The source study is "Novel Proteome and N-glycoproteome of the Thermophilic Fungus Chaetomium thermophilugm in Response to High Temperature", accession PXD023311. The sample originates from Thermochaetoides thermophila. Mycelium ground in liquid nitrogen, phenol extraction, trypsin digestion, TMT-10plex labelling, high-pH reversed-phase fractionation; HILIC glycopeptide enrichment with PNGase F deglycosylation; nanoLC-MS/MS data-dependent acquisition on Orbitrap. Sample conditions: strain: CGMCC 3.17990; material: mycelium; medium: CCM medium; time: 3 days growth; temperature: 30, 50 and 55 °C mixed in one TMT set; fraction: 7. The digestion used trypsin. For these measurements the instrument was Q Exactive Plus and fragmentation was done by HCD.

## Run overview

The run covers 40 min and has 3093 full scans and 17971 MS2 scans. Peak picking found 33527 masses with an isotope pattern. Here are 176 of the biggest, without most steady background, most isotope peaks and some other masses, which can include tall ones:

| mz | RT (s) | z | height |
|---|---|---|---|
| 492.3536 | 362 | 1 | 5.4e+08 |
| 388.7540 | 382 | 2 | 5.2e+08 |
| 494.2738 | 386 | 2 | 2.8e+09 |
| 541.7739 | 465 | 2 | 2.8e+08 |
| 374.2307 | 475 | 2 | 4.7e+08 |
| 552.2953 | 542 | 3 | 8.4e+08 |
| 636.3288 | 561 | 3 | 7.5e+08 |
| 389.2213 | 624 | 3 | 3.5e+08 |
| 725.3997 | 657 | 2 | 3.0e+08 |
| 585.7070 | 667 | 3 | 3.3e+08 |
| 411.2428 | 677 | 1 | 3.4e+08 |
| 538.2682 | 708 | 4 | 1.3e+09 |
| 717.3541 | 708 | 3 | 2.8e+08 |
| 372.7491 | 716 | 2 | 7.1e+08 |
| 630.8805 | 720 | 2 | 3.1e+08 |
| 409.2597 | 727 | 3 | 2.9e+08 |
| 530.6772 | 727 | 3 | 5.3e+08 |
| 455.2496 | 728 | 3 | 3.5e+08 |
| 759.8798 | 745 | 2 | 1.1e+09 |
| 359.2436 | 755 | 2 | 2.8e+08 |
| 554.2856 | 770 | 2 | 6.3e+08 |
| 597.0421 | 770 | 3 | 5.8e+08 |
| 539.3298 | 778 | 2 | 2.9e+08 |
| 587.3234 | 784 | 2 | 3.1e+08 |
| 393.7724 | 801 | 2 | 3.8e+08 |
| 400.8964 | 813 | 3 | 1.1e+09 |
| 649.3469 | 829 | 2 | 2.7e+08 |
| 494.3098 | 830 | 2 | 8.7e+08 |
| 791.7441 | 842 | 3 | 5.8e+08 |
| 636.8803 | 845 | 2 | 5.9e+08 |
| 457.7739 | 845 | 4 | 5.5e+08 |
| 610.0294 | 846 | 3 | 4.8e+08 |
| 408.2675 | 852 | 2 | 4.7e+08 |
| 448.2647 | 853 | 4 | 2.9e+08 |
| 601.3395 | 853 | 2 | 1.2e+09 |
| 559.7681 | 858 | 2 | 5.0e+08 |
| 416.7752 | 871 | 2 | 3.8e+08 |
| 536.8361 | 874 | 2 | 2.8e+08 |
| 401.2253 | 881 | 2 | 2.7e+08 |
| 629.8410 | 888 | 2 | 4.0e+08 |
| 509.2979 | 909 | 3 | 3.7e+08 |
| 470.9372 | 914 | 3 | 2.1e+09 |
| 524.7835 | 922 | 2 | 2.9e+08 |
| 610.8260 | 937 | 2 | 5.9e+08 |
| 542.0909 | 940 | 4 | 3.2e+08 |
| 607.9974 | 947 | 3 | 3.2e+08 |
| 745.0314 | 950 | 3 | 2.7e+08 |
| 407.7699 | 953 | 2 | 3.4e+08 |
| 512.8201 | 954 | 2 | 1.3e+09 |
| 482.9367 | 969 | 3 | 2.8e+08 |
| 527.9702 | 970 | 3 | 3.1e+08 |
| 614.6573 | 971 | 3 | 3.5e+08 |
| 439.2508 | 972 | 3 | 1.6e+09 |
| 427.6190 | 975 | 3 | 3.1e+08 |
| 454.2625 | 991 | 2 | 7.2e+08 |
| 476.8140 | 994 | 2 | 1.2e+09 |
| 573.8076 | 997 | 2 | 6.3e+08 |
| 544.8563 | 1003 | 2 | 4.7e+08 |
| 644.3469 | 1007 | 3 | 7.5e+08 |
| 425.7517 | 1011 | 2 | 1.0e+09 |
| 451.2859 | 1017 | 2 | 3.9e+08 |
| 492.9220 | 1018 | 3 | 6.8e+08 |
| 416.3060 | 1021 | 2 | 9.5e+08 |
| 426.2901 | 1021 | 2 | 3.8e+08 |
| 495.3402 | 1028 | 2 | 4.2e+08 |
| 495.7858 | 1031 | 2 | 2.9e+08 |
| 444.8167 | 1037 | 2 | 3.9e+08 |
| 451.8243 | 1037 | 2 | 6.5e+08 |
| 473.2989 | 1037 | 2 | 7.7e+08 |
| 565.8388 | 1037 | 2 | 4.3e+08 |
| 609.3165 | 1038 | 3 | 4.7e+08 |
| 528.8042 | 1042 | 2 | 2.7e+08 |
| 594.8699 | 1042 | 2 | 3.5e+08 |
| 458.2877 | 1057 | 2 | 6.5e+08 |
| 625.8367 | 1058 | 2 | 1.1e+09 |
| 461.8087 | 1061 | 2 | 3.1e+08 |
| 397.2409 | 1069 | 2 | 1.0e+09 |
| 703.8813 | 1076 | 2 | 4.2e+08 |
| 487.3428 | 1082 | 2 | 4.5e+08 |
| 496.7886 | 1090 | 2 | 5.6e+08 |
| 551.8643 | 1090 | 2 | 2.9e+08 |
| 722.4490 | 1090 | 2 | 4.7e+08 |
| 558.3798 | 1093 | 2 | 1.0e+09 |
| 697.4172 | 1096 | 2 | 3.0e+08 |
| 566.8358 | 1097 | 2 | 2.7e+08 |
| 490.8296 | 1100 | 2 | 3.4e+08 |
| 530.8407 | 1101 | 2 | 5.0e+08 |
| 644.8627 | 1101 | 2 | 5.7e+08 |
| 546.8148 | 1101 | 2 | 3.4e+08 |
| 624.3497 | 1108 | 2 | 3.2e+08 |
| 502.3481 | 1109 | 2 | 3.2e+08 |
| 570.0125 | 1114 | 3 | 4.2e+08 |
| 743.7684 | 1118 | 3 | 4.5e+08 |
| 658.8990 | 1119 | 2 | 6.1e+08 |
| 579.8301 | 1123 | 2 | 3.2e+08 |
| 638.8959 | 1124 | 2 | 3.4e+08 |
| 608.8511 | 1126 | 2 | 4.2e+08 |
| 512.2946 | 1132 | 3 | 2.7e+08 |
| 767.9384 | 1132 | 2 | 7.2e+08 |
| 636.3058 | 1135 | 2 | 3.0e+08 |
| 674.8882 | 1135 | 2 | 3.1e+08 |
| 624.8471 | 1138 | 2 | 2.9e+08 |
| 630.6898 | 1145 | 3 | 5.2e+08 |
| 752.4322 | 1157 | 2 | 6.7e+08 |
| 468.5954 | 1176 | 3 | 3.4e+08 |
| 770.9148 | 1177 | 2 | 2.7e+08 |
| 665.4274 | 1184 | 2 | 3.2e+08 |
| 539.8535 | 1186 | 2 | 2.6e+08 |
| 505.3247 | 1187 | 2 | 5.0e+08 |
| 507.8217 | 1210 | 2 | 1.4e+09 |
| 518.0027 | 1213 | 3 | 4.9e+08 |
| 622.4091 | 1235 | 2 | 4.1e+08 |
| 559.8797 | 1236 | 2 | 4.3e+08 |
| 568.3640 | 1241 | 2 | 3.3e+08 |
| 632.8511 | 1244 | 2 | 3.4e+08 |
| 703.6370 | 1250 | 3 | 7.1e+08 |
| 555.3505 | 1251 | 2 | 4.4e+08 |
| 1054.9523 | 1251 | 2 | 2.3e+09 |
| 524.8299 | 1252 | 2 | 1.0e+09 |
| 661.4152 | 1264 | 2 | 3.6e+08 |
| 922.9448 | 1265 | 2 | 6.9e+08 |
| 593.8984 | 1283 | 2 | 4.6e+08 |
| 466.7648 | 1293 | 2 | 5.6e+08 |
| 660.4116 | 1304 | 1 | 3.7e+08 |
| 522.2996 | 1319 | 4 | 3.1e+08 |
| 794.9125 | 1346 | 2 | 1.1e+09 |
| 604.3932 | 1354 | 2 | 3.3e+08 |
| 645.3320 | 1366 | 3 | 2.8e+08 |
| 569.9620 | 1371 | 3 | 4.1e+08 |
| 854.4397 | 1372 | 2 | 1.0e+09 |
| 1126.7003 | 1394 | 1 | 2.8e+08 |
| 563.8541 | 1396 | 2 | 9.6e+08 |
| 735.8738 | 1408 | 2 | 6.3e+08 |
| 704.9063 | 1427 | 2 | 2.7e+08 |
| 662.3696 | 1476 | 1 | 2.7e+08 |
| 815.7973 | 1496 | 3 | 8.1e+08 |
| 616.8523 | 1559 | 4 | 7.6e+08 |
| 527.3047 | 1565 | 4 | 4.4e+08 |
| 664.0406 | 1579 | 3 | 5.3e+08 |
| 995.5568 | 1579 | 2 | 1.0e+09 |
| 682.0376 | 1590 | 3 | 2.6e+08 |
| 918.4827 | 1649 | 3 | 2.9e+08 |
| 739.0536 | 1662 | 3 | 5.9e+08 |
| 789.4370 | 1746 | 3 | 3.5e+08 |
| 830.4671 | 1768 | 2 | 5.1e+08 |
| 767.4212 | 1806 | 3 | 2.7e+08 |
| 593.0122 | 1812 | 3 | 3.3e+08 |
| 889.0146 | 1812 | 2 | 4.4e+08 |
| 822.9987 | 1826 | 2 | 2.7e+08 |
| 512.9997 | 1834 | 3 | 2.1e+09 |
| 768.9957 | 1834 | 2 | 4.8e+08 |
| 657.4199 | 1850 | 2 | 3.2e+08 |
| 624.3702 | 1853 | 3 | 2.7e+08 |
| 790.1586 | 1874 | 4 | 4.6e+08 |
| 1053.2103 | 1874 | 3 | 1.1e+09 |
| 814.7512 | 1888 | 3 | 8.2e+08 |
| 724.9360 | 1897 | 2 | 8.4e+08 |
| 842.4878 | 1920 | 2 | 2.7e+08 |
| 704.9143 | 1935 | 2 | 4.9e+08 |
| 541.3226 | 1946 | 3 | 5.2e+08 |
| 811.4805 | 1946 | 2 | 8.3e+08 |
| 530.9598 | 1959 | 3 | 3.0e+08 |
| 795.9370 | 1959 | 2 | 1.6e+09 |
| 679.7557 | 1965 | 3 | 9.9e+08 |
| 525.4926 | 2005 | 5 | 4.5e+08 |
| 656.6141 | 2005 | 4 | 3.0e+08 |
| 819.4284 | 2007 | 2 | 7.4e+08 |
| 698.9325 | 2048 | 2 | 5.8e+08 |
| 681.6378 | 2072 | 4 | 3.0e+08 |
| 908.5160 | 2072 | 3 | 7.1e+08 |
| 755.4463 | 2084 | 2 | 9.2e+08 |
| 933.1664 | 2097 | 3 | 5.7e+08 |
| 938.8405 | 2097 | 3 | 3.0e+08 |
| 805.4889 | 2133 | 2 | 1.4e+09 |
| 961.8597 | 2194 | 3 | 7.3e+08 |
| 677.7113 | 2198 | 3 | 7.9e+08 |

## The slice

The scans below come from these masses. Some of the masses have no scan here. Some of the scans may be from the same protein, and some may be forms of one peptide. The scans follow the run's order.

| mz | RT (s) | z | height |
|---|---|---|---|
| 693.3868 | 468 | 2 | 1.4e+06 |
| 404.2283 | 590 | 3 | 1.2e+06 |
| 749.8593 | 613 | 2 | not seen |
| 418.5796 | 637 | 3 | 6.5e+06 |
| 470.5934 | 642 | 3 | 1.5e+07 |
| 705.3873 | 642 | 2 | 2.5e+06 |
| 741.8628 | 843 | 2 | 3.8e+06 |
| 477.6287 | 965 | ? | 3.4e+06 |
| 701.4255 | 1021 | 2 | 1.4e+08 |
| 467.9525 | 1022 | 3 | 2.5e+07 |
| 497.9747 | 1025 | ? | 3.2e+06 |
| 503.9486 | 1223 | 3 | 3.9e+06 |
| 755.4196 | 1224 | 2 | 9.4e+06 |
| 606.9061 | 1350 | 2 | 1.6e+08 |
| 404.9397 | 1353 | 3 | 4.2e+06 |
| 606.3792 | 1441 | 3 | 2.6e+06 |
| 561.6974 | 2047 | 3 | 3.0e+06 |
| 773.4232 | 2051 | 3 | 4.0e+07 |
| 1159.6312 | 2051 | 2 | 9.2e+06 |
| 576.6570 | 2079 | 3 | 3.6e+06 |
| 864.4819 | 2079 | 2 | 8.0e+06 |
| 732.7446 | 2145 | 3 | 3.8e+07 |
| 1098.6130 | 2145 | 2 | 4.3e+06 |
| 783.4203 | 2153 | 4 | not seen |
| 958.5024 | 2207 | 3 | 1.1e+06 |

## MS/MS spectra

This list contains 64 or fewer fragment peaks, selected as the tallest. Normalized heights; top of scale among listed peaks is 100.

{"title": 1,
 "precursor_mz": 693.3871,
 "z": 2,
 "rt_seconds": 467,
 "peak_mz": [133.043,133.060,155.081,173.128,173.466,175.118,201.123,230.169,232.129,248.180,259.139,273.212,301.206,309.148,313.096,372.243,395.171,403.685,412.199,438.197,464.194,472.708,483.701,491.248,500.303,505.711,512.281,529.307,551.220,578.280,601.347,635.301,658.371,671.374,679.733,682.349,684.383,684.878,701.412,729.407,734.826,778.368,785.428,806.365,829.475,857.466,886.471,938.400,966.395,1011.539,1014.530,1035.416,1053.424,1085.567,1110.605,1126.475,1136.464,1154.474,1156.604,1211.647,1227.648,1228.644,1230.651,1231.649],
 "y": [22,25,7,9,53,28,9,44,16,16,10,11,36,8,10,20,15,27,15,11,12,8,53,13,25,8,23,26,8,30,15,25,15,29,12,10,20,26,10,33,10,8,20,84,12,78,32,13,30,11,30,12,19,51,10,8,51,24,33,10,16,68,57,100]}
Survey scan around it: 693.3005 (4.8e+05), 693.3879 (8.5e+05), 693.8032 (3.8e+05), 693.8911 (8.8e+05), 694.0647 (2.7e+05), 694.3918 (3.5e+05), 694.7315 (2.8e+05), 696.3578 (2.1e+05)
Candidate: (+229.16)-AAQTGAQPGVTR [very high]
Source protein: Mitochondrial GTPase 1-like protein (CTHT_0013380, G0S1F2, Chaetomium thermophilum)
Fragment matches: 175.118 [y1], 230.169 [whole tag], 259.139 [y2-NH3], 273.212 [a1], 301.206 [b1], 372.243 [b2], 500.303 [b3], 512.281 [y5-NH3], 529.307 [y5], 601.347 [b4], 658.371 [b5], 684.383 [precursor-H2O(2+)], 684.878 [precursor-NH3(2+)], 701.412 [a6], 729.407 [b6], 785.428 [y8], 829.475 [a7], 857.466 [b7], 886.471 [y9], 1011.539 [b9], 1014.530 [y10], 1085.567 [y11], 1110.605 [b10], 1211.647 [b11]

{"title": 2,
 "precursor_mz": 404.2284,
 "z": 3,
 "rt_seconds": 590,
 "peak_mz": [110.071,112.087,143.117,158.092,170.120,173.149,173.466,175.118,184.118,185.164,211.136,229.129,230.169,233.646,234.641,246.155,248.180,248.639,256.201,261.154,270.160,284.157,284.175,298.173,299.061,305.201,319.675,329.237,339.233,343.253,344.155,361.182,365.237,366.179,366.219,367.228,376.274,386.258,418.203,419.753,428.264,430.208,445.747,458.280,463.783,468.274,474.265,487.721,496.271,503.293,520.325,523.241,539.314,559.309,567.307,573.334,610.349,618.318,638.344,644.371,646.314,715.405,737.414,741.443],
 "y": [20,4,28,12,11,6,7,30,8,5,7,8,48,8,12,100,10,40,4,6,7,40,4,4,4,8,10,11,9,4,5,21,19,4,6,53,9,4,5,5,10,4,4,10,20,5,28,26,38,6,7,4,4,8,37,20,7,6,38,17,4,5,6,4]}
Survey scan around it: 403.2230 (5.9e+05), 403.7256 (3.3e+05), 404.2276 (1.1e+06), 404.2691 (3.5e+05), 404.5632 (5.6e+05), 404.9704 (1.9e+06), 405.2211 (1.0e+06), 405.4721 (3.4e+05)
Candidate: (+229.16)-HEAAVLN(+0.98)AR [very high]
Source protein: NADH-ubiquinone oxidoreductase 78 kDa subunit, mitochondrial (CTHT_0005960, G0RYA1, Chaetomium thermophilum)
Fragment matches: 110.071 [imm H], 112.087 [imm R-NH3], 158.092 [y1-NH3], 175.118 [y1], 184.118 [b1(2+)], 229.129 [y2-NH3], 230.169 [whole tag], 246.155 [y2], 248.639 [b2(2+)], 284.157 [b3(2+)], 319.675 [b4(2+)], 339.233 [a1], 344.155 [y3-NH3], 361.182 [y3], 367.228 [b1], 468.274 [a2], 474.265 [y4], 496.271 [b2], 539.314 [a3], 567.307 [b3], 573.334 [y5], 610.349 [a4], 638.344 [b4], 644.371 [y6], 715.405 [y7], 737.414 [b5]

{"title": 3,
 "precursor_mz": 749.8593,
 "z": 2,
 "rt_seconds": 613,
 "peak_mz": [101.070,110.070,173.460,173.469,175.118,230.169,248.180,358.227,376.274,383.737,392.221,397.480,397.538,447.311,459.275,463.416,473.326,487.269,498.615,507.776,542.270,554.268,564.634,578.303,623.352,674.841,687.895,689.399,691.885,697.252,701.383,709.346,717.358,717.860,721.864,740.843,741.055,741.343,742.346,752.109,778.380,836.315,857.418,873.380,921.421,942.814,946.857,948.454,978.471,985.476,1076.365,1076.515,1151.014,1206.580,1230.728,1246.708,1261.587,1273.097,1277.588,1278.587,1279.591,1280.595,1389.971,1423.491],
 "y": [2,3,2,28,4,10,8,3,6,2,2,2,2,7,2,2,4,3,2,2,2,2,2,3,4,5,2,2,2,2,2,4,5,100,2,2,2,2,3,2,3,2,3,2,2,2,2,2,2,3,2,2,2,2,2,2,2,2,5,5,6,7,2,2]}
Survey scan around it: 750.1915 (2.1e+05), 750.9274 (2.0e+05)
Candidate: (+229.16)-QEM(+15.99)SAEQFQR [high]
Source protein: Serine/threonine-protein kinase TOR (CTHT_0046380, G0S9M0, Chaetomium thermophilum)
Fragment matches: 101.070 [imm Q], 175.118 [y1], 230.169 [whole tag], 358.227 [b1], 459.275 [a2], 487.269 [b2], 578.303 [y4], 717.860 [precursor-CH4SO(2+)], 741.343 [precursor-NH3(2+)], 778.380 [y6], 857.418 [b6-CH4SO], 921.421 [b6], 948.454 [y8-CH4SO], 985.476 [b7-CH4SO]

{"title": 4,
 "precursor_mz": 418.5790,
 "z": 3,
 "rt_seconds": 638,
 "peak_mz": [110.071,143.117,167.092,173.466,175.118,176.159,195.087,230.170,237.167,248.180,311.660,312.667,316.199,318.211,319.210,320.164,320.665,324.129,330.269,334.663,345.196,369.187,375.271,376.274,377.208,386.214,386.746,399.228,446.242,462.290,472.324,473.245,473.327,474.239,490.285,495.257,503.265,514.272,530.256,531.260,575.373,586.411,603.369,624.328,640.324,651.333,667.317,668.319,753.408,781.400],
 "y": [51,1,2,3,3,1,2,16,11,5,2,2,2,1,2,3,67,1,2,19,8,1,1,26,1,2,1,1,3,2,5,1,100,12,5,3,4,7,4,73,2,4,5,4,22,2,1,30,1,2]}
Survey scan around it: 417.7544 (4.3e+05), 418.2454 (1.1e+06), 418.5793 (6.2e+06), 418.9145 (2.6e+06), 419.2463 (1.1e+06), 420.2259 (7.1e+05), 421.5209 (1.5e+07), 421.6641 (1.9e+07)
Candidate: (+229.16)-DEGHLPK(+229.16) [very high]
Source protein: Tetratricopeptide repeat and J domain-containing co-chaperone DNJ1 (CTHT_0048310, G0SAZ2, Chaetomium thermophilum)
Fragment matches: 110.071 [imm H], 167.092 [int GH-CO], 195.087 [int GH], 230.170 [whole tag], 237.167 [y2(2+)], 324.129 [int EGH], 334.663 [b4(2+)], 345.196 [b1], 376.274 [y1], 446.242 [a2], 473.327 [y2], 474.239 [b2], 503.265 [a3], 531.260 [b3], 586.411 [y3], 640.324 [a4], 668.319 [b4], 753.408 [a5], 781.400 [b5]

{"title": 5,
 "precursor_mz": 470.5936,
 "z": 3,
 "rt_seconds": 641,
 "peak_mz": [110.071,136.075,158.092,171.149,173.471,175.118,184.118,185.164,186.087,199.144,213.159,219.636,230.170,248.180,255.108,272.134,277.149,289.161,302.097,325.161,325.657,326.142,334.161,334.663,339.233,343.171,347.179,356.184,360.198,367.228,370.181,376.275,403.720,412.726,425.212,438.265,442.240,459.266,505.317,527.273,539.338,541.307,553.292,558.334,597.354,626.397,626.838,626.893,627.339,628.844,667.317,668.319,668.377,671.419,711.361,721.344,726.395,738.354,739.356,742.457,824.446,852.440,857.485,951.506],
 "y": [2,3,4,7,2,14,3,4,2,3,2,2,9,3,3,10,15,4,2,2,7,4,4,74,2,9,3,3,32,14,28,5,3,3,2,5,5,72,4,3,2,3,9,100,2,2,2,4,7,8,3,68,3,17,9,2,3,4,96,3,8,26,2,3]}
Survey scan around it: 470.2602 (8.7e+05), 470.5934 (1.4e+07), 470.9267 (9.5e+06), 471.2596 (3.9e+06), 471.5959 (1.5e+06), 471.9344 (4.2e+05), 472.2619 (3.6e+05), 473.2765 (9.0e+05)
Candidate: (+229.16)-HADDAIVVANR [very high]
Source protein: Tetratricopeptide repeat and J domain-containing co-chaperone DNJ1 (CTHT_0048310, G0SAZ2, Chaetomium thermophilum)
Fragment matches: 110.071 [imm H], 158.092 [y1-NH3], 171.149 [int VV-CO], 175.118 [y1], 184.118 [b1(2+)], 185.164 [int IV-CO], 186.087 [int AN], 199.144 [int VV], 213.159 [int IV], 219.636 [b2(2+)], 230.170 [whole tag], 272.134 [y2-NH3], 277.149 [b3(2+)], 289.161 [y2], 302.097 [int ADD], 325.657 [b4-H2O(2+)], 334.663 [b4(2+)], 339.233 [a1], 343.171 [y3-NH3], 360.198 [y3], 367.228 [b1], 370.181 [b5(2+)], 438.265 [b2], 442.240 [y4-NH3], 459.266 [y4], 541.307 [y5-NH3], 553.292 [b3], 558.334 [y5], 668.319 [b4], 671.419 [y6], 711.361 [a5], 721.344 [b5-H2O], 739.356 [b5], 742.457 [y7], 824.446 [a6], 852.440 [b6], 857.485 [y8], 951.506 [b7]

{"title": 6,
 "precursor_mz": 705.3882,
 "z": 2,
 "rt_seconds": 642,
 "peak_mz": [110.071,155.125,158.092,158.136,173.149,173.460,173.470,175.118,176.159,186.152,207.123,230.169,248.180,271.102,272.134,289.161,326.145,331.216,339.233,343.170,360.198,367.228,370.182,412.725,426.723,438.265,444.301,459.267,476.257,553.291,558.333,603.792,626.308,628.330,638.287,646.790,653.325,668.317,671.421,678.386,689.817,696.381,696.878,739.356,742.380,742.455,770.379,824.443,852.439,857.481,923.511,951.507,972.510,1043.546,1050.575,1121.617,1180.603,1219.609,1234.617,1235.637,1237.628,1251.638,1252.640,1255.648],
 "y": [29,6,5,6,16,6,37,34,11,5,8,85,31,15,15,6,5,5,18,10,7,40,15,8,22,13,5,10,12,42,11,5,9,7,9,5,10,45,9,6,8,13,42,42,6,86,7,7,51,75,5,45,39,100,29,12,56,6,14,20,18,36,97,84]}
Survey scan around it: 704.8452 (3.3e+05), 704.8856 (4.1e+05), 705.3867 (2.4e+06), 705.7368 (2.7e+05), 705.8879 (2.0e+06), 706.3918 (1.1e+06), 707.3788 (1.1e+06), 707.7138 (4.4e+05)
The same neutral mass as scan 5, at another charge and at about the same time. The peaks in common include scan 5's y1, y2, y3, y4, y5, y6, y7 and y8.
Candidate: (+229.16)-HADDAIVVANR [very high]
Source protein: Tetratricopeptide repeat and J domain-containing co-chaperone DNJ1 (CTHT_0048310, G0SAZ2, Chaetomium thermophilum)
Fragment matches: 110.071 [imm H], 158.092 [y1-NH3], 175.118 [y1], 230.169 [whole tag], 272.134 [y2-NH3], 289.161 [y2], 339.233 [a1], 343.170 [y3-NH3], 360.198 [y3], 367.228 [b1], 370.182 [b5(2+)], 426.723 [b6(2+)], 438.265 [b2], 459.267 [y4], 476.257 [b7(2+)], 553.291 [b3], 558.333 [y5], 668.317 [b4], 671.421 [y6], 696.381 [precursor-H2O(2+)], 696.878 [precursor-NH3(2+)], 739.356 [b5], 742.455 [y7], 824.443 [a6], 852.439 [b6], 857.481 [y8], 923.511 [a7], 951.507 [b7], 972.510 [y9], 1043.546 [y10], 1050.575 [b8], 1121.617 [b9]

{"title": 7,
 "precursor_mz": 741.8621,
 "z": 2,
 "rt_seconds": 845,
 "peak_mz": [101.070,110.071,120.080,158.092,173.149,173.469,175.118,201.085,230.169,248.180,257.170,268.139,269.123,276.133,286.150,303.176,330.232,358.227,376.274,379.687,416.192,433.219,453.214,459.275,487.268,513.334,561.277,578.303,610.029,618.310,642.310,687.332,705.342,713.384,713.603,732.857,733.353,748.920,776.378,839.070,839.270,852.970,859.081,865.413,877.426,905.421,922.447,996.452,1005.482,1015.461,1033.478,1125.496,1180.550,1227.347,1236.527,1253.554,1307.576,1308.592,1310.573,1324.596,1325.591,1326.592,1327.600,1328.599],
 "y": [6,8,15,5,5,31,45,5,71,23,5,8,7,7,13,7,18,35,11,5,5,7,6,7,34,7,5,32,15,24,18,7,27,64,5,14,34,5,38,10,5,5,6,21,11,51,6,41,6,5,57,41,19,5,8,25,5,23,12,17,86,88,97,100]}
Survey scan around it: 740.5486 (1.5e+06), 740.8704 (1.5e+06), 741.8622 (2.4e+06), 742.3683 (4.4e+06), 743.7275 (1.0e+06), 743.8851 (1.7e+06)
Against scan 3, this peptide measures about 15.99 Da lighter. The peaks in common include scan 3's b1, b2, y1 and y4. Moved by the same mass: that scan's b6 to 905.421.
Candidate: (+229.16)-QEMSAEQFQR [very high]
Source protein: Serine/threonine-protein kinase TOR (CTHT_0046380, G0S9M0, Chaetomium thermophilum)
Fragment matches: 101.070 [imm Q], 120.080 [imm F], 158.092 [y1-NH3], 175.118 [y1], 201.085 [int AE], 230.169 [whole tag], 276.133 [int QF], 286.150 [y2-NH3], 303.176 [y2], 330.232 [a1], 358.227 [b1], 459.275 [a2], 487.268 [b2], 561.277 [y4-NH3], 578.303 [y4], 618.310 [b3], 687.332 [b4-H2O], 705.342 [b4], 732.857 [precursor-H2O(2+)], 733.353 [precursor-NH3(2+)], 776.378 [b5], 865.413 [y7], 877.426 [a6], 905.421 [b6], 996.452 [y8], 1005.482 [a7], 1015.461 [b7-H2O], 1033.478 [b7], 1125.496 [y9], 1180.550 [b8]

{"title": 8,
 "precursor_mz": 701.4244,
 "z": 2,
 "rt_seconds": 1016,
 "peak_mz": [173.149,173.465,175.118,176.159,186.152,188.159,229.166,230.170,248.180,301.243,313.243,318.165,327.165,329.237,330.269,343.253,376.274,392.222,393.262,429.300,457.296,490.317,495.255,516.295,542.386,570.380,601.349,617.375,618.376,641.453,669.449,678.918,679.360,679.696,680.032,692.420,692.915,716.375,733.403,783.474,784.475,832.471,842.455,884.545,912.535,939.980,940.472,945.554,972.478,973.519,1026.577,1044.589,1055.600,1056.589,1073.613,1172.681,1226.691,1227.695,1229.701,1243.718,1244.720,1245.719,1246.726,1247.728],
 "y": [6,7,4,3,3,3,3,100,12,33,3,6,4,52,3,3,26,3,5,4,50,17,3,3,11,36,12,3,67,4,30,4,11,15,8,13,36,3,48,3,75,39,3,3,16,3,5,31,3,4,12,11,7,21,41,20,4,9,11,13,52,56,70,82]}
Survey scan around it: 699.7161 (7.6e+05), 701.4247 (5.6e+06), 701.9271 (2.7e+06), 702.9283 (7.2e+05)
Candidate: (+229.16)-VQLVDQNK(+229.16) [very high]
Source protein: NADH-ubiquinone oxidoreductase 78 kDa subunit, mitochondrial (CTHT_0005960, G0RYA1, Chaetomium thermophilum)
Fragment matches: 230.170 [whole tag], 301.243 [a1], 329.237 [b1], 376.274 [y1], 429.300 [a2], 457.296 [b2], 490.317 [y2], 542.386 [a3], 570.380 [b3], 601.349 [y3-NH3], 618.376 [y3], 641.453 [a4], 669.449 [b4], 692.420 [precursor-H2O(2+)], 692.915 [precursor-NH3(2+)], 716.375 [y4-NH3], 733.403 [y4], 784.475 [b5], 832.471 [y5], 912.535 [b6], 945.554 [y6], 1026.577 [b7], 1055.600 [y7-H2O], 1056.589 [y7-NH3], 1073.613 [y7]

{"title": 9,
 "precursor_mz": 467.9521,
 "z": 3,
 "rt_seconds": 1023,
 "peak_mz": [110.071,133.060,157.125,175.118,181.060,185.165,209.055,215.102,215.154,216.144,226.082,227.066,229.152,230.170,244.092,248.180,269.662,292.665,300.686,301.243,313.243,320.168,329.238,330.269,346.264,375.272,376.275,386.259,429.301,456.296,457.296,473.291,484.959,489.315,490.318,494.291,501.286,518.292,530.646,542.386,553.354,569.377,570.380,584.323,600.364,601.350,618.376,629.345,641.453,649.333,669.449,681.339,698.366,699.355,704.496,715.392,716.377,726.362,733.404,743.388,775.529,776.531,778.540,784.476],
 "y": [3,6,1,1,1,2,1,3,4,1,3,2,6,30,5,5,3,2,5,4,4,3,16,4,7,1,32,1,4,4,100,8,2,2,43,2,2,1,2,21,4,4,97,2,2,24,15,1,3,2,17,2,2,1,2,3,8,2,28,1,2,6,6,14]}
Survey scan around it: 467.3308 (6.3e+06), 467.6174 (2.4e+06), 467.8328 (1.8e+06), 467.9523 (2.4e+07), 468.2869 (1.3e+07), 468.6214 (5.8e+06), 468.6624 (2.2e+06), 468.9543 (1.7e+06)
The same neutral mass as scan 8, in a different charge state and at about the same time. Recurring here: scan 8's b2, b3, b4, b5, y1, y2, y3 and y4.
Candidate: (+229.16)-VQLVDQNK(+229.16) [very high]
Source protein: NADH-ubiquinone oxidoreductase 78 kDa subunit, mitochondrial (CTHT_0005960, G0RYA1, Chaetomium thermophilum)
Fragment matches: 215.102 [int VD], 230.170 [whole tag], 244.092 [int DQ], 301.243 [a1], 329.238 [b1], 376.275 [y1], 429.301 [a2], 457.296 [b2], 490.318 [y2], 542.386 [a3], 553.354 [b3-NH3], 570.380 [b3], 600.364 [y3-H2O], 601.350 [y3-NH3], 618.376 [y3], 641.453 [a4], 669.449 [b4], 715.392 [y4-H2O], 716.377 [y4-NH3], 733.404 [y4], 784.476 [b5]

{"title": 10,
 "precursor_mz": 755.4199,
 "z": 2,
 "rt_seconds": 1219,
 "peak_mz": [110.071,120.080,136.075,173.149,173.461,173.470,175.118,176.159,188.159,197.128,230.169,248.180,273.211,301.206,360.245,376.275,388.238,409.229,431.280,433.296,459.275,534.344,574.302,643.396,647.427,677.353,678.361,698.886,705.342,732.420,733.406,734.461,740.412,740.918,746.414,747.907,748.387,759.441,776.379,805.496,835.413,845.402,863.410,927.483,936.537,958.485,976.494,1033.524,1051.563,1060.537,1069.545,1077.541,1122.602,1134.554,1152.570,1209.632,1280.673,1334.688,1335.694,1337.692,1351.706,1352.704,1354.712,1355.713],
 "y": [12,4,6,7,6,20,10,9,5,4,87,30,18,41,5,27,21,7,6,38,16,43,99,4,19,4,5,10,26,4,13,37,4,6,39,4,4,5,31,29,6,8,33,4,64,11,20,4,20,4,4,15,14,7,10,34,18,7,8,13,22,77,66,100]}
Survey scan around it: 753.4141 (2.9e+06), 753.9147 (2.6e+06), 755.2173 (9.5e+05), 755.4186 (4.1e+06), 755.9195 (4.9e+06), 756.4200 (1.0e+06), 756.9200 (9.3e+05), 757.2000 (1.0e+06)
Candidate: (+229.16)-ASADMASLTGK(+229.16) [very high]
Source protein: RNA-binding protein VTS1 (CTHT_0027430, G0S749, Chaetomium thermophilum)
Fragment matches: 230.169 [whole tag], 273.211 [a1], 301.206 [b1], 360.245 [a2], 376.275 [y1], 388.238 [b2], 431.280 [a3], 433.296 [y2], 459.275 [b3], 534.344 [y3], 574.302 [b4], 647.427 [y4], 705.342 [b5], 734.461 [y5], 746.414 [precursor-H2O(2+)], 748.387 [a6], 776.379 [b6], 805.496 [y6], 835.413 [a7], 845.402 [b7-H2O], 863.410 [b7], 936.537 [y7], 958.485 [b8-H2O], 976.494 [b8], 1051.563 [y8], 1077.541 [b9], 1122.602 [y9], 1134.554 [b10], 1209.632 [y10]

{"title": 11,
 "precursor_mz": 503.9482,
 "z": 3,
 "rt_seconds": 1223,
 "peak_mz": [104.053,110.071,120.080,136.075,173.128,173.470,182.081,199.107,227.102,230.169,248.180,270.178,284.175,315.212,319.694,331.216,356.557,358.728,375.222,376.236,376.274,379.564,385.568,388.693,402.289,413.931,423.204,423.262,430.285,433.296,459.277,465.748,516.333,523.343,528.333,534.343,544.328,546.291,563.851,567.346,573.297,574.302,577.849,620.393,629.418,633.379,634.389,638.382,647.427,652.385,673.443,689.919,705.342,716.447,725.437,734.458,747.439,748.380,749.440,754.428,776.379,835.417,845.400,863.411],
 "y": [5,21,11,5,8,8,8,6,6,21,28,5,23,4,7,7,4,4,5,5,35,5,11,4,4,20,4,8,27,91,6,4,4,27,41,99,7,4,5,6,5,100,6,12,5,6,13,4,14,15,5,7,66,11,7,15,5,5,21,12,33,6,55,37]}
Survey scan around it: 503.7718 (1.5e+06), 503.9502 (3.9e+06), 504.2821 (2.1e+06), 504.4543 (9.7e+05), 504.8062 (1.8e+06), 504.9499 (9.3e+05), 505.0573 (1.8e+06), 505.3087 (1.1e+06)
The same neutral mass as scan 10, at another charge and at about the same time. Shared peaks include scan 10's b5, b6, b7, y1, y2, y3, y4 and y5.
Candidate: (+229.16)-ASADMASLTGK(+229.16) [very high]
Source protein: RNA-binding protein VTS1 (CTHT_0027430, G0S749, Chaetomium thermophilum)
Fragment matches: 104.053 [imm M], 230.169 [whole tag], 315.212 [y4-H2O(2+)], 358.728 [y5-H2O(2+)], 376.274 [y1], 433.296 [y2], 459.277 [b3], 516.333 [y3-H2O], 534.343 [y3], 574.302 [b4], 629.418 [y4-H2O], 647.427 [y4], 705.342 [b5], 716.447 [y5-H2O], 734.458 [y5], 748.380 [a6], 776.379 [b6], 835.417 [a7], 845.400 [b7-H2O], 863.411 [b7]

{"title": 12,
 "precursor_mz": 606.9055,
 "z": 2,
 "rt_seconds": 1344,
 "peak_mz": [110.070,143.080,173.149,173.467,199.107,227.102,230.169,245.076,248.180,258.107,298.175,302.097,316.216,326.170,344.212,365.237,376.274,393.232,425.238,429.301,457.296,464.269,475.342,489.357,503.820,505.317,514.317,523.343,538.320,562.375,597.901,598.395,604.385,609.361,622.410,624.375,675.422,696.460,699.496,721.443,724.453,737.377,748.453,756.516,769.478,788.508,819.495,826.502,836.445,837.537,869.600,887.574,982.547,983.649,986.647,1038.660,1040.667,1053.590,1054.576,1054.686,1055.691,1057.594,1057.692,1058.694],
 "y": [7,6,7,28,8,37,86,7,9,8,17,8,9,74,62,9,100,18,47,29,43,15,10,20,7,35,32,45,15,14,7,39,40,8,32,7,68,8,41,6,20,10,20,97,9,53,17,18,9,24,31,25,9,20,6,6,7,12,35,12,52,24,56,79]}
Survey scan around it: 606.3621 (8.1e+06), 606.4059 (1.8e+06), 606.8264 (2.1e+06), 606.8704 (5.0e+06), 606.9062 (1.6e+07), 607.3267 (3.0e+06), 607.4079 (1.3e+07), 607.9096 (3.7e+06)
Candidate: (+229.16)-NIGPLIK(+229.16) [very high]
Source protein: NADH-ubiquinone oxidoreductase 78 kDa subunit, mitochondrial (CTHT_0005960, G0RYA1, Chaetomium thermophilum)
Fragment matches: 230.169 [whole tag], 316.216 [a1], 344.212 [b1], 376.274 [y1], 429.301 [a2], 457.296 [b2], 489.357 [y2], 514.317 [b3], 597.901 [precursor-H2O(2+)], 598.395 [precursor-NH3(2+)], 696.460 [a5], 699.496 [y4], 724.453 [b5], 756.516 [y5], 837.537 [b6], 869.600 [y6]

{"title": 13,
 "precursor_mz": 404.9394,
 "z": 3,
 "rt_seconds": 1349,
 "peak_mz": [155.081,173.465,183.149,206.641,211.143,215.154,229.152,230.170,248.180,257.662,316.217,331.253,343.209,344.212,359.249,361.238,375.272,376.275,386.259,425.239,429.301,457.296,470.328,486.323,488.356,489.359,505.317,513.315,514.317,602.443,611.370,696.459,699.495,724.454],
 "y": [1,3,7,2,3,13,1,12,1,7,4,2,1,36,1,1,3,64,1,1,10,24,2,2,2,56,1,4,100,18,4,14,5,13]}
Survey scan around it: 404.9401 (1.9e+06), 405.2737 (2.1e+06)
The same neutral mass as scan 12, in a different charge state and at about the same time. Recurring here: scan 12's b1, b2, b3, b5, y1, y2 and y4.
Candidate: (+229.16)-NIGPLIK(+229.16) [very high]
Source protein: NADH-ubiquinone oxidoreductase 78 kDa subunit, mitochondrial (CTHT_0005960, G0RYA1, Chaetomium thermophilum)
Fragment matches: 155.081 [int GP], 183.149 [int PL-CO], 211.143 [int PL], 230.170 [whole tag], 316.217 [a1], 344.212 [b1], 359.249 [y1-NH3], 376.275 [y1], 429.301 [a2], 457.296 [b2], 486.323 [a3], 489.359 [y2], 514.317 [b3], 602.443 [y3], 611.370 [b4], 696.459 [a5], 699.495 [y4], 724.454 [b5]

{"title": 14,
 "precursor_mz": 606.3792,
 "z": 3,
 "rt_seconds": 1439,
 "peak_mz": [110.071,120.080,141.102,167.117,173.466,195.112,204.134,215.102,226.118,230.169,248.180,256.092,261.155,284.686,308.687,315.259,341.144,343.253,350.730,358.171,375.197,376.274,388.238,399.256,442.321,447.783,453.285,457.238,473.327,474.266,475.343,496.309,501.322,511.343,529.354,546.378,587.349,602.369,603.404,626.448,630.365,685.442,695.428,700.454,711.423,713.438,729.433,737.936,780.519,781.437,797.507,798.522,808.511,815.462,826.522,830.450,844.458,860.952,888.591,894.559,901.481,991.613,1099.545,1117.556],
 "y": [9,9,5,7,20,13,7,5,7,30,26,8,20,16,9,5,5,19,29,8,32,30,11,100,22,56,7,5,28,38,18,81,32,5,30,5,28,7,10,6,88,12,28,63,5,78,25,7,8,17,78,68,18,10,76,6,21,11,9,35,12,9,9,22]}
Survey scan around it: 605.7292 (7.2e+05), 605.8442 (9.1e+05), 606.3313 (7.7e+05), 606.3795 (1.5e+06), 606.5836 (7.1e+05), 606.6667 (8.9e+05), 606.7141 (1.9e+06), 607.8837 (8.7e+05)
Candidate: (+229.16)-LVSPSIPPPPQVK(+229.16) [very high]
Source protein: Phosphoglycerate mutase-like protein (CTHT_0002450, G0RZC2, Chaetomium thermophilum)
Fragment matches: 167.117 [int PP-CO], 195.112 [int PP], 226.118 [int PQ], 230.169 [whole tag], 315.259 [a1], 343.253 [b1], 350.730 [y4(2+)], 376.274 [y1], 399.256 [y5(2+)], 442.321 [b2], 447.783 [y6(2+)], 475.343 [y2], 496.309 [y7(2+)], 511.343 [b3-H2O], 529.354 [b3], 603.404 [y3], 685.442 [a5], 695.428 [b5-H2O], 700.454 [y4], 713.438 [b5], 729.433 [y12-NH3(2+)], 737.936 [y12(2+)], 797.507 [y5], 798.522 [a6], 808.511 [b6-H2O], 826.522 [b6], 894.559 [y6], 991.613 [y7]

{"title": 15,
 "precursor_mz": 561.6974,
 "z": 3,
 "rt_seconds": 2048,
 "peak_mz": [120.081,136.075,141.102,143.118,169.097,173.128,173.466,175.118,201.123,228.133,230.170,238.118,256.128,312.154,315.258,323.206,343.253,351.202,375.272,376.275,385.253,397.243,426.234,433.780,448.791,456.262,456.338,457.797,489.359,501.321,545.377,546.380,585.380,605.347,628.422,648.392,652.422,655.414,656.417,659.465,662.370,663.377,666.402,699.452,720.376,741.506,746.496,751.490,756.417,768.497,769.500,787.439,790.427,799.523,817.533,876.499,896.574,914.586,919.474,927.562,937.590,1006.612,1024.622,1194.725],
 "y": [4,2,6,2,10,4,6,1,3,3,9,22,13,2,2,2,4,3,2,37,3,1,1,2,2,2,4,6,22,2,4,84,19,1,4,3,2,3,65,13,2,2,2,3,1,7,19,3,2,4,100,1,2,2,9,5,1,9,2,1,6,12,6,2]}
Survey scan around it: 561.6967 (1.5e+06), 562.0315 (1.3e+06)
Candidate: (+229.16)-ILEALPASLGLK(+229.16) [very high]
Source protein: homoisocitrate dehydrogenase (CTHT_0055150, G0SBX6, Chaetomium thermophilum)
Fragment matches: 141.102 [int PA-CO], 169.097 [int PA], 173.128 [int SL-CO], 201.123 [int SL], 230.170 [whole tag], 238.118 [int PAS-H2O], 256.128 [int PAS], 315.258 [a1], 343.253 [b1], 376.275 [y1], 426.234 [int PASLG], 448.791 [y7-H2O(2+)], 456.338 [b2], 457.797 [y7(2+)], 489.359 [y2], 546.380 [y3], 585.380 [b3], 628.422 [a4], 656.417 [b4], 659.465 [y4], 741.506 [a5], 746.496 [y5], 751.490 [b5-H2O], 769.500 [b5], 799.523 [y6-H2O], 817.533 [y6], 896.574 [y7-H2O], 914.586 [y7], 937.590 [b7], 1006.612 [b8-H2O], 1024.622 [b8], 1194.725 [b10]

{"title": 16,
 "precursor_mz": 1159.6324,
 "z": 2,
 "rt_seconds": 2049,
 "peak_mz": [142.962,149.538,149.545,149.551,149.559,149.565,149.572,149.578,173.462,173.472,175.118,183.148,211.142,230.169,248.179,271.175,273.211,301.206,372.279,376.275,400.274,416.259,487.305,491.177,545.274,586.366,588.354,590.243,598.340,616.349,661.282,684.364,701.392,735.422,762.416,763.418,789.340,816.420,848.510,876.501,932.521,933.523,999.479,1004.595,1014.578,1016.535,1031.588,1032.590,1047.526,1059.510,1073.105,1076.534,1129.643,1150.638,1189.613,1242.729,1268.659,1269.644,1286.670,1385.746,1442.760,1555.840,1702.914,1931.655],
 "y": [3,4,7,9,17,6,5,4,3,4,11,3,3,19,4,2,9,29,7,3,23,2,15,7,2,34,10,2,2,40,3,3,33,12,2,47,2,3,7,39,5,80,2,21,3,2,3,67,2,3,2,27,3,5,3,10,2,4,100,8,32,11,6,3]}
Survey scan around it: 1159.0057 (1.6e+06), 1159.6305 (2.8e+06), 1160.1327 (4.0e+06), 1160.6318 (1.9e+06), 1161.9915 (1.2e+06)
Candidate: (+229.16)-AVSEFLGVPLPYDDVAQLR [very high]
Source protein: NADH-ubiquinone oxidoreductase 78 kDa subunit, mitochondrial (CTHT_0005960, G0RYA1, Chaetomium thermophilum)
Fragment matches: 175.118 [y1], 183.148 [int PL-CO], 211.142 [int PL], 230.169 [whole tag], 271.175 [y2-NH3], 273.211 [a1], 301.206 [b1], 372.279 [a2], 400.274 [b2], 416.259 [y3], 487.305 [b3], 491.177 [int PYDD], 586.366 [y5], 588.354 [a4], 590.243 [int PYDDV], 598.340 [b4-H2O], 616.349 [b4], 661.282 [int PYDDVA], 684.364 [y6-NH3], 701.392 [y6], 735.422 [a5], 763.418 [b5], 816.420 [y7], 848.510 [a6], 876.501 [b6], 933.523 [b7], 1004.595 [a8], 1014.578 [b8-H2O], 1032.590 [b8], 1059.510 [y9-NH3], 1076.534 [y9], 1129.643 [b9], 1189.613 [y10], 1242.729 [b10], 1268.659 [y11-H2O], 1269.644 [y11-NH3], 1286.670 [y11], 1385.746 [y12], 1442.760 [y13], 1555.840 [y14], 1702.914 [y15]

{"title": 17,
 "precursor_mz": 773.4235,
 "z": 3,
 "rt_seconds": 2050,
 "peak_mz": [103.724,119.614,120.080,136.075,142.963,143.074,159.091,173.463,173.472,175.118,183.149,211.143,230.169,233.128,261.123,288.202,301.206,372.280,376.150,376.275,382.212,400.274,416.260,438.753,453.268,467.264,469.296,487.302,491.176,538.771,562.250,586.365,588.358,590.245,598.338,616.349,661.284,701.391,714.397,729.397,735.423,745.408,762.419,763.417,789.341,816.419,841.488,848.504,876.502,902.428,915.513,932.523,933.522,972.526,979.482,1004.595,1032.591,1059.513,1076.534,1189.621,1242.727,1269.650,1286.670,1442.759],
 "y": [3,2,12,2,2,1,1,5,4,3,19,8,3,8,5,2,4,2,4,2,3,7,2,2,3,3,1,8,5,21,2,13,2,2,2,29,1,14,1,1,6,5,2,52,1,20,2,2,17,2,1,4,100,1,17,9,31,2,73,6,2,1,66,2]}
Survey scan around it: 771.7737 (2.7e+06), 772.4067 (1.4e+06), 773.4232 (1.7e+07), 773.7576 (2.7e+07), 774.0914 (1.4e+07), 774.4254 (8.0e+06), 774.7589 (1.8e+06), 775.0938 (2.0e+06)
Same neutral mass as scan 16, in a different charge state and at about the same time. Recurring here: that scan's y3, y5, y6, y7, y9, y10, y11 and y13.
Candidate: (+229.16)-AVSEFLGVPLPYDDVAQLR [very high]
Source protein: NADH-ubiquinone oxidoreductase 78 kDa subunit, mitochondrial (CTHT_0005960, G0RYA1, Chaetomium thermophilum)
Fragment matches: 120.080 [imm F], 136.075 [imm Y], 175.118 [y1], 183.149 [int PL-CO], 211.143 [int PL], 230.169 [whole tag], 233.128 [int PY-CO], 261.123 [int PY], 288.202 [y2], 301.206 [b1], 372.280 [a2], 376.150 [int PYD], 400.274 [b2], 416.260 [y3], 469.296 [b3-H2O], 487.302 [b3], 491.176 [int PYDD], 538.771 [y9(2+)], 586.365 [y5], 588.358 [a4], 590.245 [int PYDDV], 598.338 [b4-H2O], 616.349 [b4], 661.284 [int PYDDVA], 701.391 [y6], 735.423 [a5], 745.408 [b5-H2O], 763.417 [b5], 816.419 [y7], 848.504 [a6], 876.502 [b6], 915.513 [b7-H2O], 933.522 [b7], 979.482 [y8], 1004.595 [a8], 1032.591 [b8], 1059.513 [y9-NH3], 1076.534 [y9], 1189.621 [y10], 1242.727 [b10], 1269.650 [y11-NH3], 1286.670 [y11], 1442.759 [y13]

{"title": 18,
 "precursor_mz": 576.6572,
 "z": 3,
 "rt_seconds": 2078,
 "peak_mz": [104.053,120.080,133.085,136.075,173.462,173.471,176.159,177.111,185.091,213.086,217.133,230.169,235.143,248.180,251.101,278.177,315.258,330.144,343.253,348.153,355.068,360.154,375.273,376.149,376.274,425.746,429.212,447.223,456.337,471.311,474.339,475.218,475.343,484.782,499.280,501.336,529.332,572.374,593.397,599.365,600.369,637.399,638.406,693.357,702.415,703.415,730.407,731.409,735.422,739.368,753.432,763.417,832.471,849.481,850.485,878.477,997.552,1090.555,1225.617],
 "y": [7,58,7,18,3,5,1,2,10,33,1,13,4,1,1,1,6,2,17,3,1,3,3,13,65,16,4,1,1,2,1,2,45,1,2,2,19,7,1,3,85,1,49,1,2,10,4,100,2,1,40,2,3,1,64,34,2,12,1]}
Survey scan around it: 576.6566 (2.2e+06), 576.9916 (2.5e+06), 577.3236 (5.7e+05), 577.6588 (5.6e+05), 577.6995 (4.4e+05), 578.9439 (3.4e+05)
Candidate: (+229.16)-IWAMFPDYVK(+229.16) [very high]
Source protein: O-methyltransferase-like protein (CTHT_0039970, G0S8Q5, Chaetomium thermophilum)
Fragment matches: 104.053 [imm M], 120.080 [imm F], 136.075 [imm Y], 185.091 [int PD-CO], 213.086 [int PD], 230.169 [whole tag], 315.258 [a1], 343.253 [b1], 360.154 [int FPD], 376.149 [int PDY], 376.274 [y1], 425.746 [y5(2+)], 475.218 [int PDYV], 475.343 [y2], 499.280 [y6(2+)], 501.336 [a2], 529.332 [b2], 572.374 [a3], 600.369 [b3], 638.406 [y3], 693.357 [y9(2+)], 703.415 [a4], 731.409 [b4], 735.422 [y4-H2O], 753.432 [y4], 832.471 [y5-H2O], 850.485 [y5], 878.477 [b5], 997.552 [y6], 1090.555 [b7]

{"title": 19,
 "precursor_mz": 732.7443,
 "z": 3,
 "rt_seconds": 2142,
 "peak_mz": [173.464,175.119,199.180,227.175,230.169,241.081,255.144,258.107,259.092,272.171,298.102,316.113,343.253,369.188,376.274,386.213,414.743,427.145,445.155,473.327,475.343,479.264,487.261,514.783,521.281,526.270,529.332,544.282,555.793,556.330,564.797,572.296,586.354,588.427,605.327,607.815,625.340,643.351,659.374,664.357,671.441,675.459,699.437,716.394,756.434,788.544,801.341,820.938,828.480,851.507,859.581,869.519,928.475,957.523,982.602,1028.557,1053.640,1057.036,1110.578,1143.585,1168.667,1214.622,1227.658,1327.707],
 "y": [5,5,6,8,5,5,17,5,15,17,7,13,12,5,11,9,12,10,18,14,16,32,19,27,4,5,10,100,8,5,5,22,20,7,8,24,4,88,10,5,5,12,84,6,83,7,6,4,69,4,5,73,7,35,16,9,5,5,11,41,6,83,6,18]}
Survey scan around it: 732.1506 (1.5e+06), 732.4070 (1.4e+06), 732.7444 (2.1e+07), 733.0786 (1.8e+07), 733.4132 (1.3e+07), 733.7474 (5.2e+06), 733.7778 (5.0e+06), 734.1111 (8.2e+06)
Candidate: (+229.16)-IWGIEEADAILLVGTNPR [very high]
Source protein: NADH-ubiquinone oxidoreductase 78 kDa subunit, mitochondrial (CTHT_0005960, G0RYA1, Chaetomium thermophilum)
Fragment matches: 175.119 [y1], 199.180 [int IL-CO], 227.175 [int IL], 230.169 [whole tag], 241.081 [int EE-H2O], 255.144 [y2-NH3], 258.107 [int ADA], 259.092 [int EE], 272.171 [y2], 298.102 [int EAD-H2O], 316.113 [int EAD], 343.253 [b1], 369.188 [y3-NH3], 386.213 [y3], 445.155 [int EEAD], 487.261 [y4], 526.270 [y5-H2O], 529.332 [b2], 544.282 [y5], 586.354 [b3], 625.340 [y6-H2O], 643.351 [y6], 671.441 [a4], 699.437 [b4], 756.434 [y7], 828.480 [b5], 851.507 [y8-H2O], 869.519 [y8], 957.523 [b6], 982.602 [y9], 1028.557 [b7], 1053.640 [y10], 1143.585 [b8], 1168.667 [y11], 1214.622 [b9], 1327.707 [b10]

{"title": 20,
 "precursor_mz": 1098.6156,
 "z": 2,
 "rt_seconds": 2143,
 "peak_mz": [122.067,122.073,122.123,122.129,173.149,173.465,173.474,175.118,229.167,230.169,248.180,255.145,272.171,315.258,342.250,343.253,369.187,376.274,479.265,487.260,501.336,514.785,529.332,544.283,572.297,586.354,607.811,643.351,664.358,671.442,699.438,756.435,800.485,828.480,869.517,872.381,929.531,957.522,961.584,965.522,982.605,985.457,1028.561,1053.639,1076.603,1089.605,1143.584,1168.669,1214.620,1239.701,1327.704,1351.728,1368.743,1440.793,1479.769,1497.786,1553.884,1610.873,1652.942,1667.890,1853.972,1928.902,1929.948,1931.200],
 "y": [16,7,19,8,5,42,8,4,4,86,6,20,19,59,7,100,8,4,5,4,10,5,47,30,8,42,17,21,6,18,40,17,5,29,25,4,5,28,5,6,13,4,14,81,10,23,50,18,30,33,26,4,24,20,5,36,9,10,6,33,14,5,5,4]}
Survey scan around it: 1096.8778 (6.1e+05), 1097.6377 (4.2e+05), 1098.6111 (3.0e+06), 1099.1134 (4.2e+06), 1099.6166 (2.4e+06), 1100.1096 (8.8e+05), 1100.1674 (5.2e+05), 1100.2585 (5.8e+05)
The same neutral mass as scan 19, at another charge and at about the same time. Recurring here: scan 19's y4, y5, y6, y7, y8, y9, y10 and y11.
Candidate: (+229.16)-IWGIEEADAILLVGTNPR [very high]
Source protein: NADH-ubiquinone oxidoreductase 78 kDa subunit, mitochondrial (CTHT_0005960, G0RYA1, Chaetomium thermophilum)
Fragment matches: 175.118 [y1], 230.169 [whole tag], 255.145 [y2-NH3], 272.171 [y2], 315.258 [a1], 343.253 [b1], 369.187 [y3-NH3], 487.260 [y4], 501.336 [a2], 529.332 [b2], 544.283 [y5], 586.354 [b3], 643.351 [y6], 671.442 [a4], 699.438 [b4], 756.435 [y7], 800.485 [a5], 828.480 [b5], 869.517 [y8], 929.531 [a6], 957.522 [b6], 982.605 [y9], 1028.561 [b7], 1053.639 [y10], 1089.605 [precursor-H2O(2+)], 1143.584 [b8], 1168.669 [y11], 1214.620 [b9], 1239.701 [y12], 1327.704 [b10], 1351.728 [y13-NH3], 1368.743 [y13], 1440.793 [b11], 1479.769 [y14-H2O], 1497.786 [y14], 1553.884 [b12], 1610.873 [y15], 1652.942 [b13], 1667.890 [y16], 1853.972 [y17]

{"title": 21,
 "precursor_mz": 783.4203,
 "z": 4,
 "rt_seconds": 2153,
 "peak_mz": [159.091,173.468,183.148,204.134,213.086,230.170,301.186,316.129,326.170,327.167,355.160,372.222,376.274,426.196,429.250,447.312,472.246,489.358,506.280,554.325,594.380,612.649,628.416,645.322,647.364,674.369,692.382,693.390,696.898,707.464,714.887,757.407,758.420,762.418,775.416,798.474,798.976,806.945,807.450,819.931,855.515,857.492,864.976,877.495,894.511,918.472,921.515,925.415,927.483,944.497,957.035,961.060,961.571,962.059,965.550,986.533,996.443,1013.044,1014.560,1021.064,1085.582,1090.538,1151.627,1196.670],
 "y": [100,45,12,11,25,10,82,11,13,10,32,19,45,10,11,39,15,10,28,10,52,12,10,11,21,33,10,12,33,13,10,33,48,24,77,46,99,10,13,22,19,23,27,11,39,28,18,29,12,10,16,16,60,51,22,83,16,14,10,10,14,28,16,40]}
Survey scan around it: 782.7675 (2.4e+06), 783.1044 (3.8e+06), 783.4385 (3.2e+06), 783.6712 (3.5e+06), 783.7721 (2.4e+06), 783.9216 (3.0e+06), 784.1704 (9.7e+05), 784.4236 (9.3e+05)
Candidate: (+229.16)-FEPATWEQALTEIAH(+57.02)AYQTLAPK(+229.16) [very low]
Source protein: NADH-ubiquinone oxidoreductase 78 kDa subunit, mitochondrial (CTHT_0005960, G0RYA1, Chaetomium thermophilum), if the peptide is right
Fragment matches: 159.091 [imm W], 230.170 [whole tag], 376.274 [y1], 506.280 [b2], 674.369 [b4], 693.390 [y10(2+)], 757.407 [b5-H2O], 775.416 [b5], 864.976 [y13(2+)], 921.515 [y14(2+)], 957.035 [y15(2+)], 1021.064 [y16(2+)], 1085.582 [y17(2+)], 1090.538 [b7]

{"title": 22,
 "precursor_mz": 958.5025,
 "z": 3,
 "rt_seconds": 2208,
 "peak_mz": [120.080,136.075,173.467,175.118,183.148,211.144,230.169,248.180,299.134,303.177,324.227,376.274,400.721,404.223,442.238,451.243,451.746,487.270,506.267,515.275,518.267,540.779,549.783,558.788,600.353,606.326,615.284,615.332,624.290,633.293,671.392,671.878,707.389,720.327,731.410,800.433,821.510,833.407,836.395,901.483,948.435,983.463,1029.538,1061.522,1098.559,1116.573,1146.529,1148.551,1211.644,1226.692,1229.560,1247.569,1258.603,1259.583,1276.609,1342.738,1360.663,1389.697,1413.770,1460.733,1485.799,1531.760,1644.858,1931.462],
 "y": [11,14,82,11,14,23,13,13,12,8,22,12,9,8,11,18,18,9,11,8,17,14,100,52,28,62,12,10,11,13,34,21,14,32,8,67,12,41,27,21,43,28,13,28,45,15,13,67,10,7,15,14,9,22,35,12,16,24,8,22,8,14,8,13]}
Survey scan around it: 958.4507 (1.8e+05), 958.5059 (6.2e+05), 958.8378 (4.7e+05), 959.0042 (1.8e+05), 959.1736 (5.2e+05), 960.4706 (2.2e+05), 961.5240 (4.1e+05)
Candidate: (+229.16)-DAALAETQSLLAALQSLDLSDNTQR [very high]
Source protein: O-methyltransferase-like protein (CTHT_0039970, G0S8Q5, Chaetomium thermophilum)
Fragment matches: 175.118 [y1], 230.169 [whole tag], 303.177 [y2], 404.223 [y3], 487.270 [b3], 518.267 [y4], 600.353 [b4], 615.284 [y5-H2O], 633.293 [y5], 671.392 [b5], 720.327 [y6], 800.433 [b6], 833.407 [y7], 901.483 [b7], 948.435 [y8], 1029.538 [b8], 1061.522 [y9], 1098.559 [b9-H2O], 1116.573 [b9], 1148.551 [y10], 1211.644 [b10-H2O], 1258.603 [y11-H2O], 1259.583 [y11-NH3], 1276.609 [y11], 1342.738 [b11], 1389.697 [y12], 1413.770 [b12], 1460.733 [y13], 1531.760 [y14], 1644.858 [y15]

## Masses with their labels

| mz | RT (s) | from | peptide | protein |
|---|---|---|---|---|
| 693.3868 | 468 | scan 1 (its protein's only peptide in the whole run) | (+229.16)-AAQTGAQPGVTR | Mitochondrial GTPase 1-like protein (G0S1F2) (rests on one peptide) |
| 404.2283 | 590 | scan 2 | (+229.16)-HEAAVLN(+0.98)AR | NADH-ubiquinone oxidoreductase 78 kDa subunit, mitochondrial (G0RYA1) |
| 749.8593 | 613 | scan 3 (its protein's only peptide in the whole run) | (+229.16)-QEM(+15.99)SAEQFQR | Serine/threonine-protein kinase TOR (G0S9M0) (rests on one peptide) |
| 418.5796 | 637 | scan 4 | (+229.16)-DEGHLPK(+229.16) | Tetratricopeptide repeat and J domain-containing co-chaperone DNJ1 (G0SAZ2) |
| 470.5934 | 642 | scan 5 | (+229.16)-HADDAIVVANR | Tetratricopeptide repeat and J domain-containing co-chaperone DNJ1 (G0SAZ2) |
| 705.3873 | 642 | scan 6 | (+229.16)-HADDAIVVANR | Tetratricopeptide repeat and J domain-containing co-chaperone DNJ1 (G0SAZ2) |
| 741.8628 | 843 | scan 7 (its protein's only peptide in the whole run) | (+229.16)-QEMSAEQFQR | Serine/threonine-protein kinase TOR (G0S9M0) (rests on one peptide) |
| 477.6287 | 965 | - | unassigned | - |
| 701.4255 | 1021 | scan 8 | (+229.16)-VQLVDQNK(+229.16) | NADH-ubiquinone oxidoreductase 78 kDa subunit, mitochondrial (G0RYA1) |
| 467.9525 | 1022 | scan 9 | (+229.16)-VQLVDQNK(+229.16) | NADH-ubiquinone oxidoreductase 78 kDa subunit, mitochondrial (G0RYA1) |
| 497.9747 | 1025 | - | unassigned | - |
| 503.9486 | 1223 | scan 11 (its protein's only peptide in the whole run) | (+229.16)-ASADMASLTGK(+229.16) | RNA-binding protein VTS1 (G0S749) (rests on one peptide) |
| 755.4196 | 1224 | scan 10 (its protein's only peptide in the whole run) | (+229.16)-ASADMASLTGK(+229.16) | RNA-binding protein VTS1 (G0S749) (rests on one peptide) |
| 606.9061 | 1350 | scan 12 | (+229.16)-NIGPLIK(+229.16) | NADH-ubiquinone oxidoreductase 78 kDa subunit, mitochondrial (G0RYA1) |
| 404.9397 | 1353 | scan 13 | (+229.16)-NIGPLIK(+229.16) | NADH-ubiquinone oxidoreductase 78 kDa subunit, mitochondrial (G0RYA1) |
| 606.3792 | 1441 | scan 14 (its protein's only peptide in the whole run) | (+229.16)-LVSPSIPPPPQVK(+229.16) | Phosphoglycerate mutase-like protein (G0RZC2) (rests on one peptide) |
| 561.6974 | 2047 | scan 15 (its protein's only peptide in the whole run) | (+229.16)-ILEALPASLGLK(+229.16) | homoisocitrate dehydrogenase (G0SBX6) (rests on one peptide) |
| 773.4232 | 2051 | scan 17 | (+229.16)-AVSEFLGVPLPYDDVAQLR | NADH-ubiquinone oxidoreductase 78 kDa subunit, mitochondrial (G0RYA1) |
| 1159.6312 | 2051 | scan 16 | (+229.16)-AVSEFLGVPLPYDDVAQLR | NADH-ubiquinone oxidoreductase 78 kDa subunit, mitochondrial (G0RYA1) |
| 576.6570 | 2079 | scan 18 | (+229.16)-IWAMFPDYVK(+229.16) | O-methyltransferase-like protein (G0S8Q5) |
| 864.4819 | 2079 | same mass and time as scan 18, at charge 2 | (+229.16)-IWAMFPDYVK(+229.16) | O-methyltransferase-like protein (G0S8Q5) |
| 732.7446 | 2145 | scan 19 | (+229.16)-IWGIEEADAILLVGTNPR | NADH-ubiquinone oxidoreductase 78 kDa subunit, mitochondrial (G0RYA1) |
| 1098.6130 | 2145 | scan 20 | (+229.16)-IWGIEEADAILLVGTNPR | NADH-ubiquinone oxidoreductase 78 kDa subunit, mitochondrial (G0RYA1) |
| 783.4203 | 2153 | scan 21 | (+229.16)-FEPATWEQALTEIAH(+57.02)AYQTLAPK(+229.16) (only a guess) | NADH-ubiquinone oxidoreductase 78 kDa subunit, mitochondrial (G0RYA1), if the peptide is right |
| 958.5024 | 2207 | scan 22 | (+229.16)-DAALAETQSLLAALQSLDLSDNTQR | O-methyltransferase-like protein (G0S8Q5) |

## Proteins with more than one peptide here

- Scans 2, 8, 9, 12, 13, 16, 17, 19 and 20: 5 peptides of NADH-ubiquinone oxidoreductase 78 kDa subunit, mitochondrial (CTHT_0005960, G0RYA1, Chaetomium thermophilum). These scans cover residues 176-182, 406-432, 635-653 and 680-687 of its 750 residues. Scan 21 may belong here too.
- Scans 4, 5 and 6: 2 peptides of Tetratricopeptide repeat and J domain-containing co-chaperone DNJ1 (CTHT_0048310, G0SAZ2, Chaetomium thermophilum). These scans cover residues 163-173 and 301-307 of its 526 residues.
- Scans 18 and 22: 2 peptides of O-methyltransferase-like protein (CTHT_0039970, G0S8Q5, Chaetomium thermophilum). These scans cover residues 4-28 and 145-154 of its 400 residues.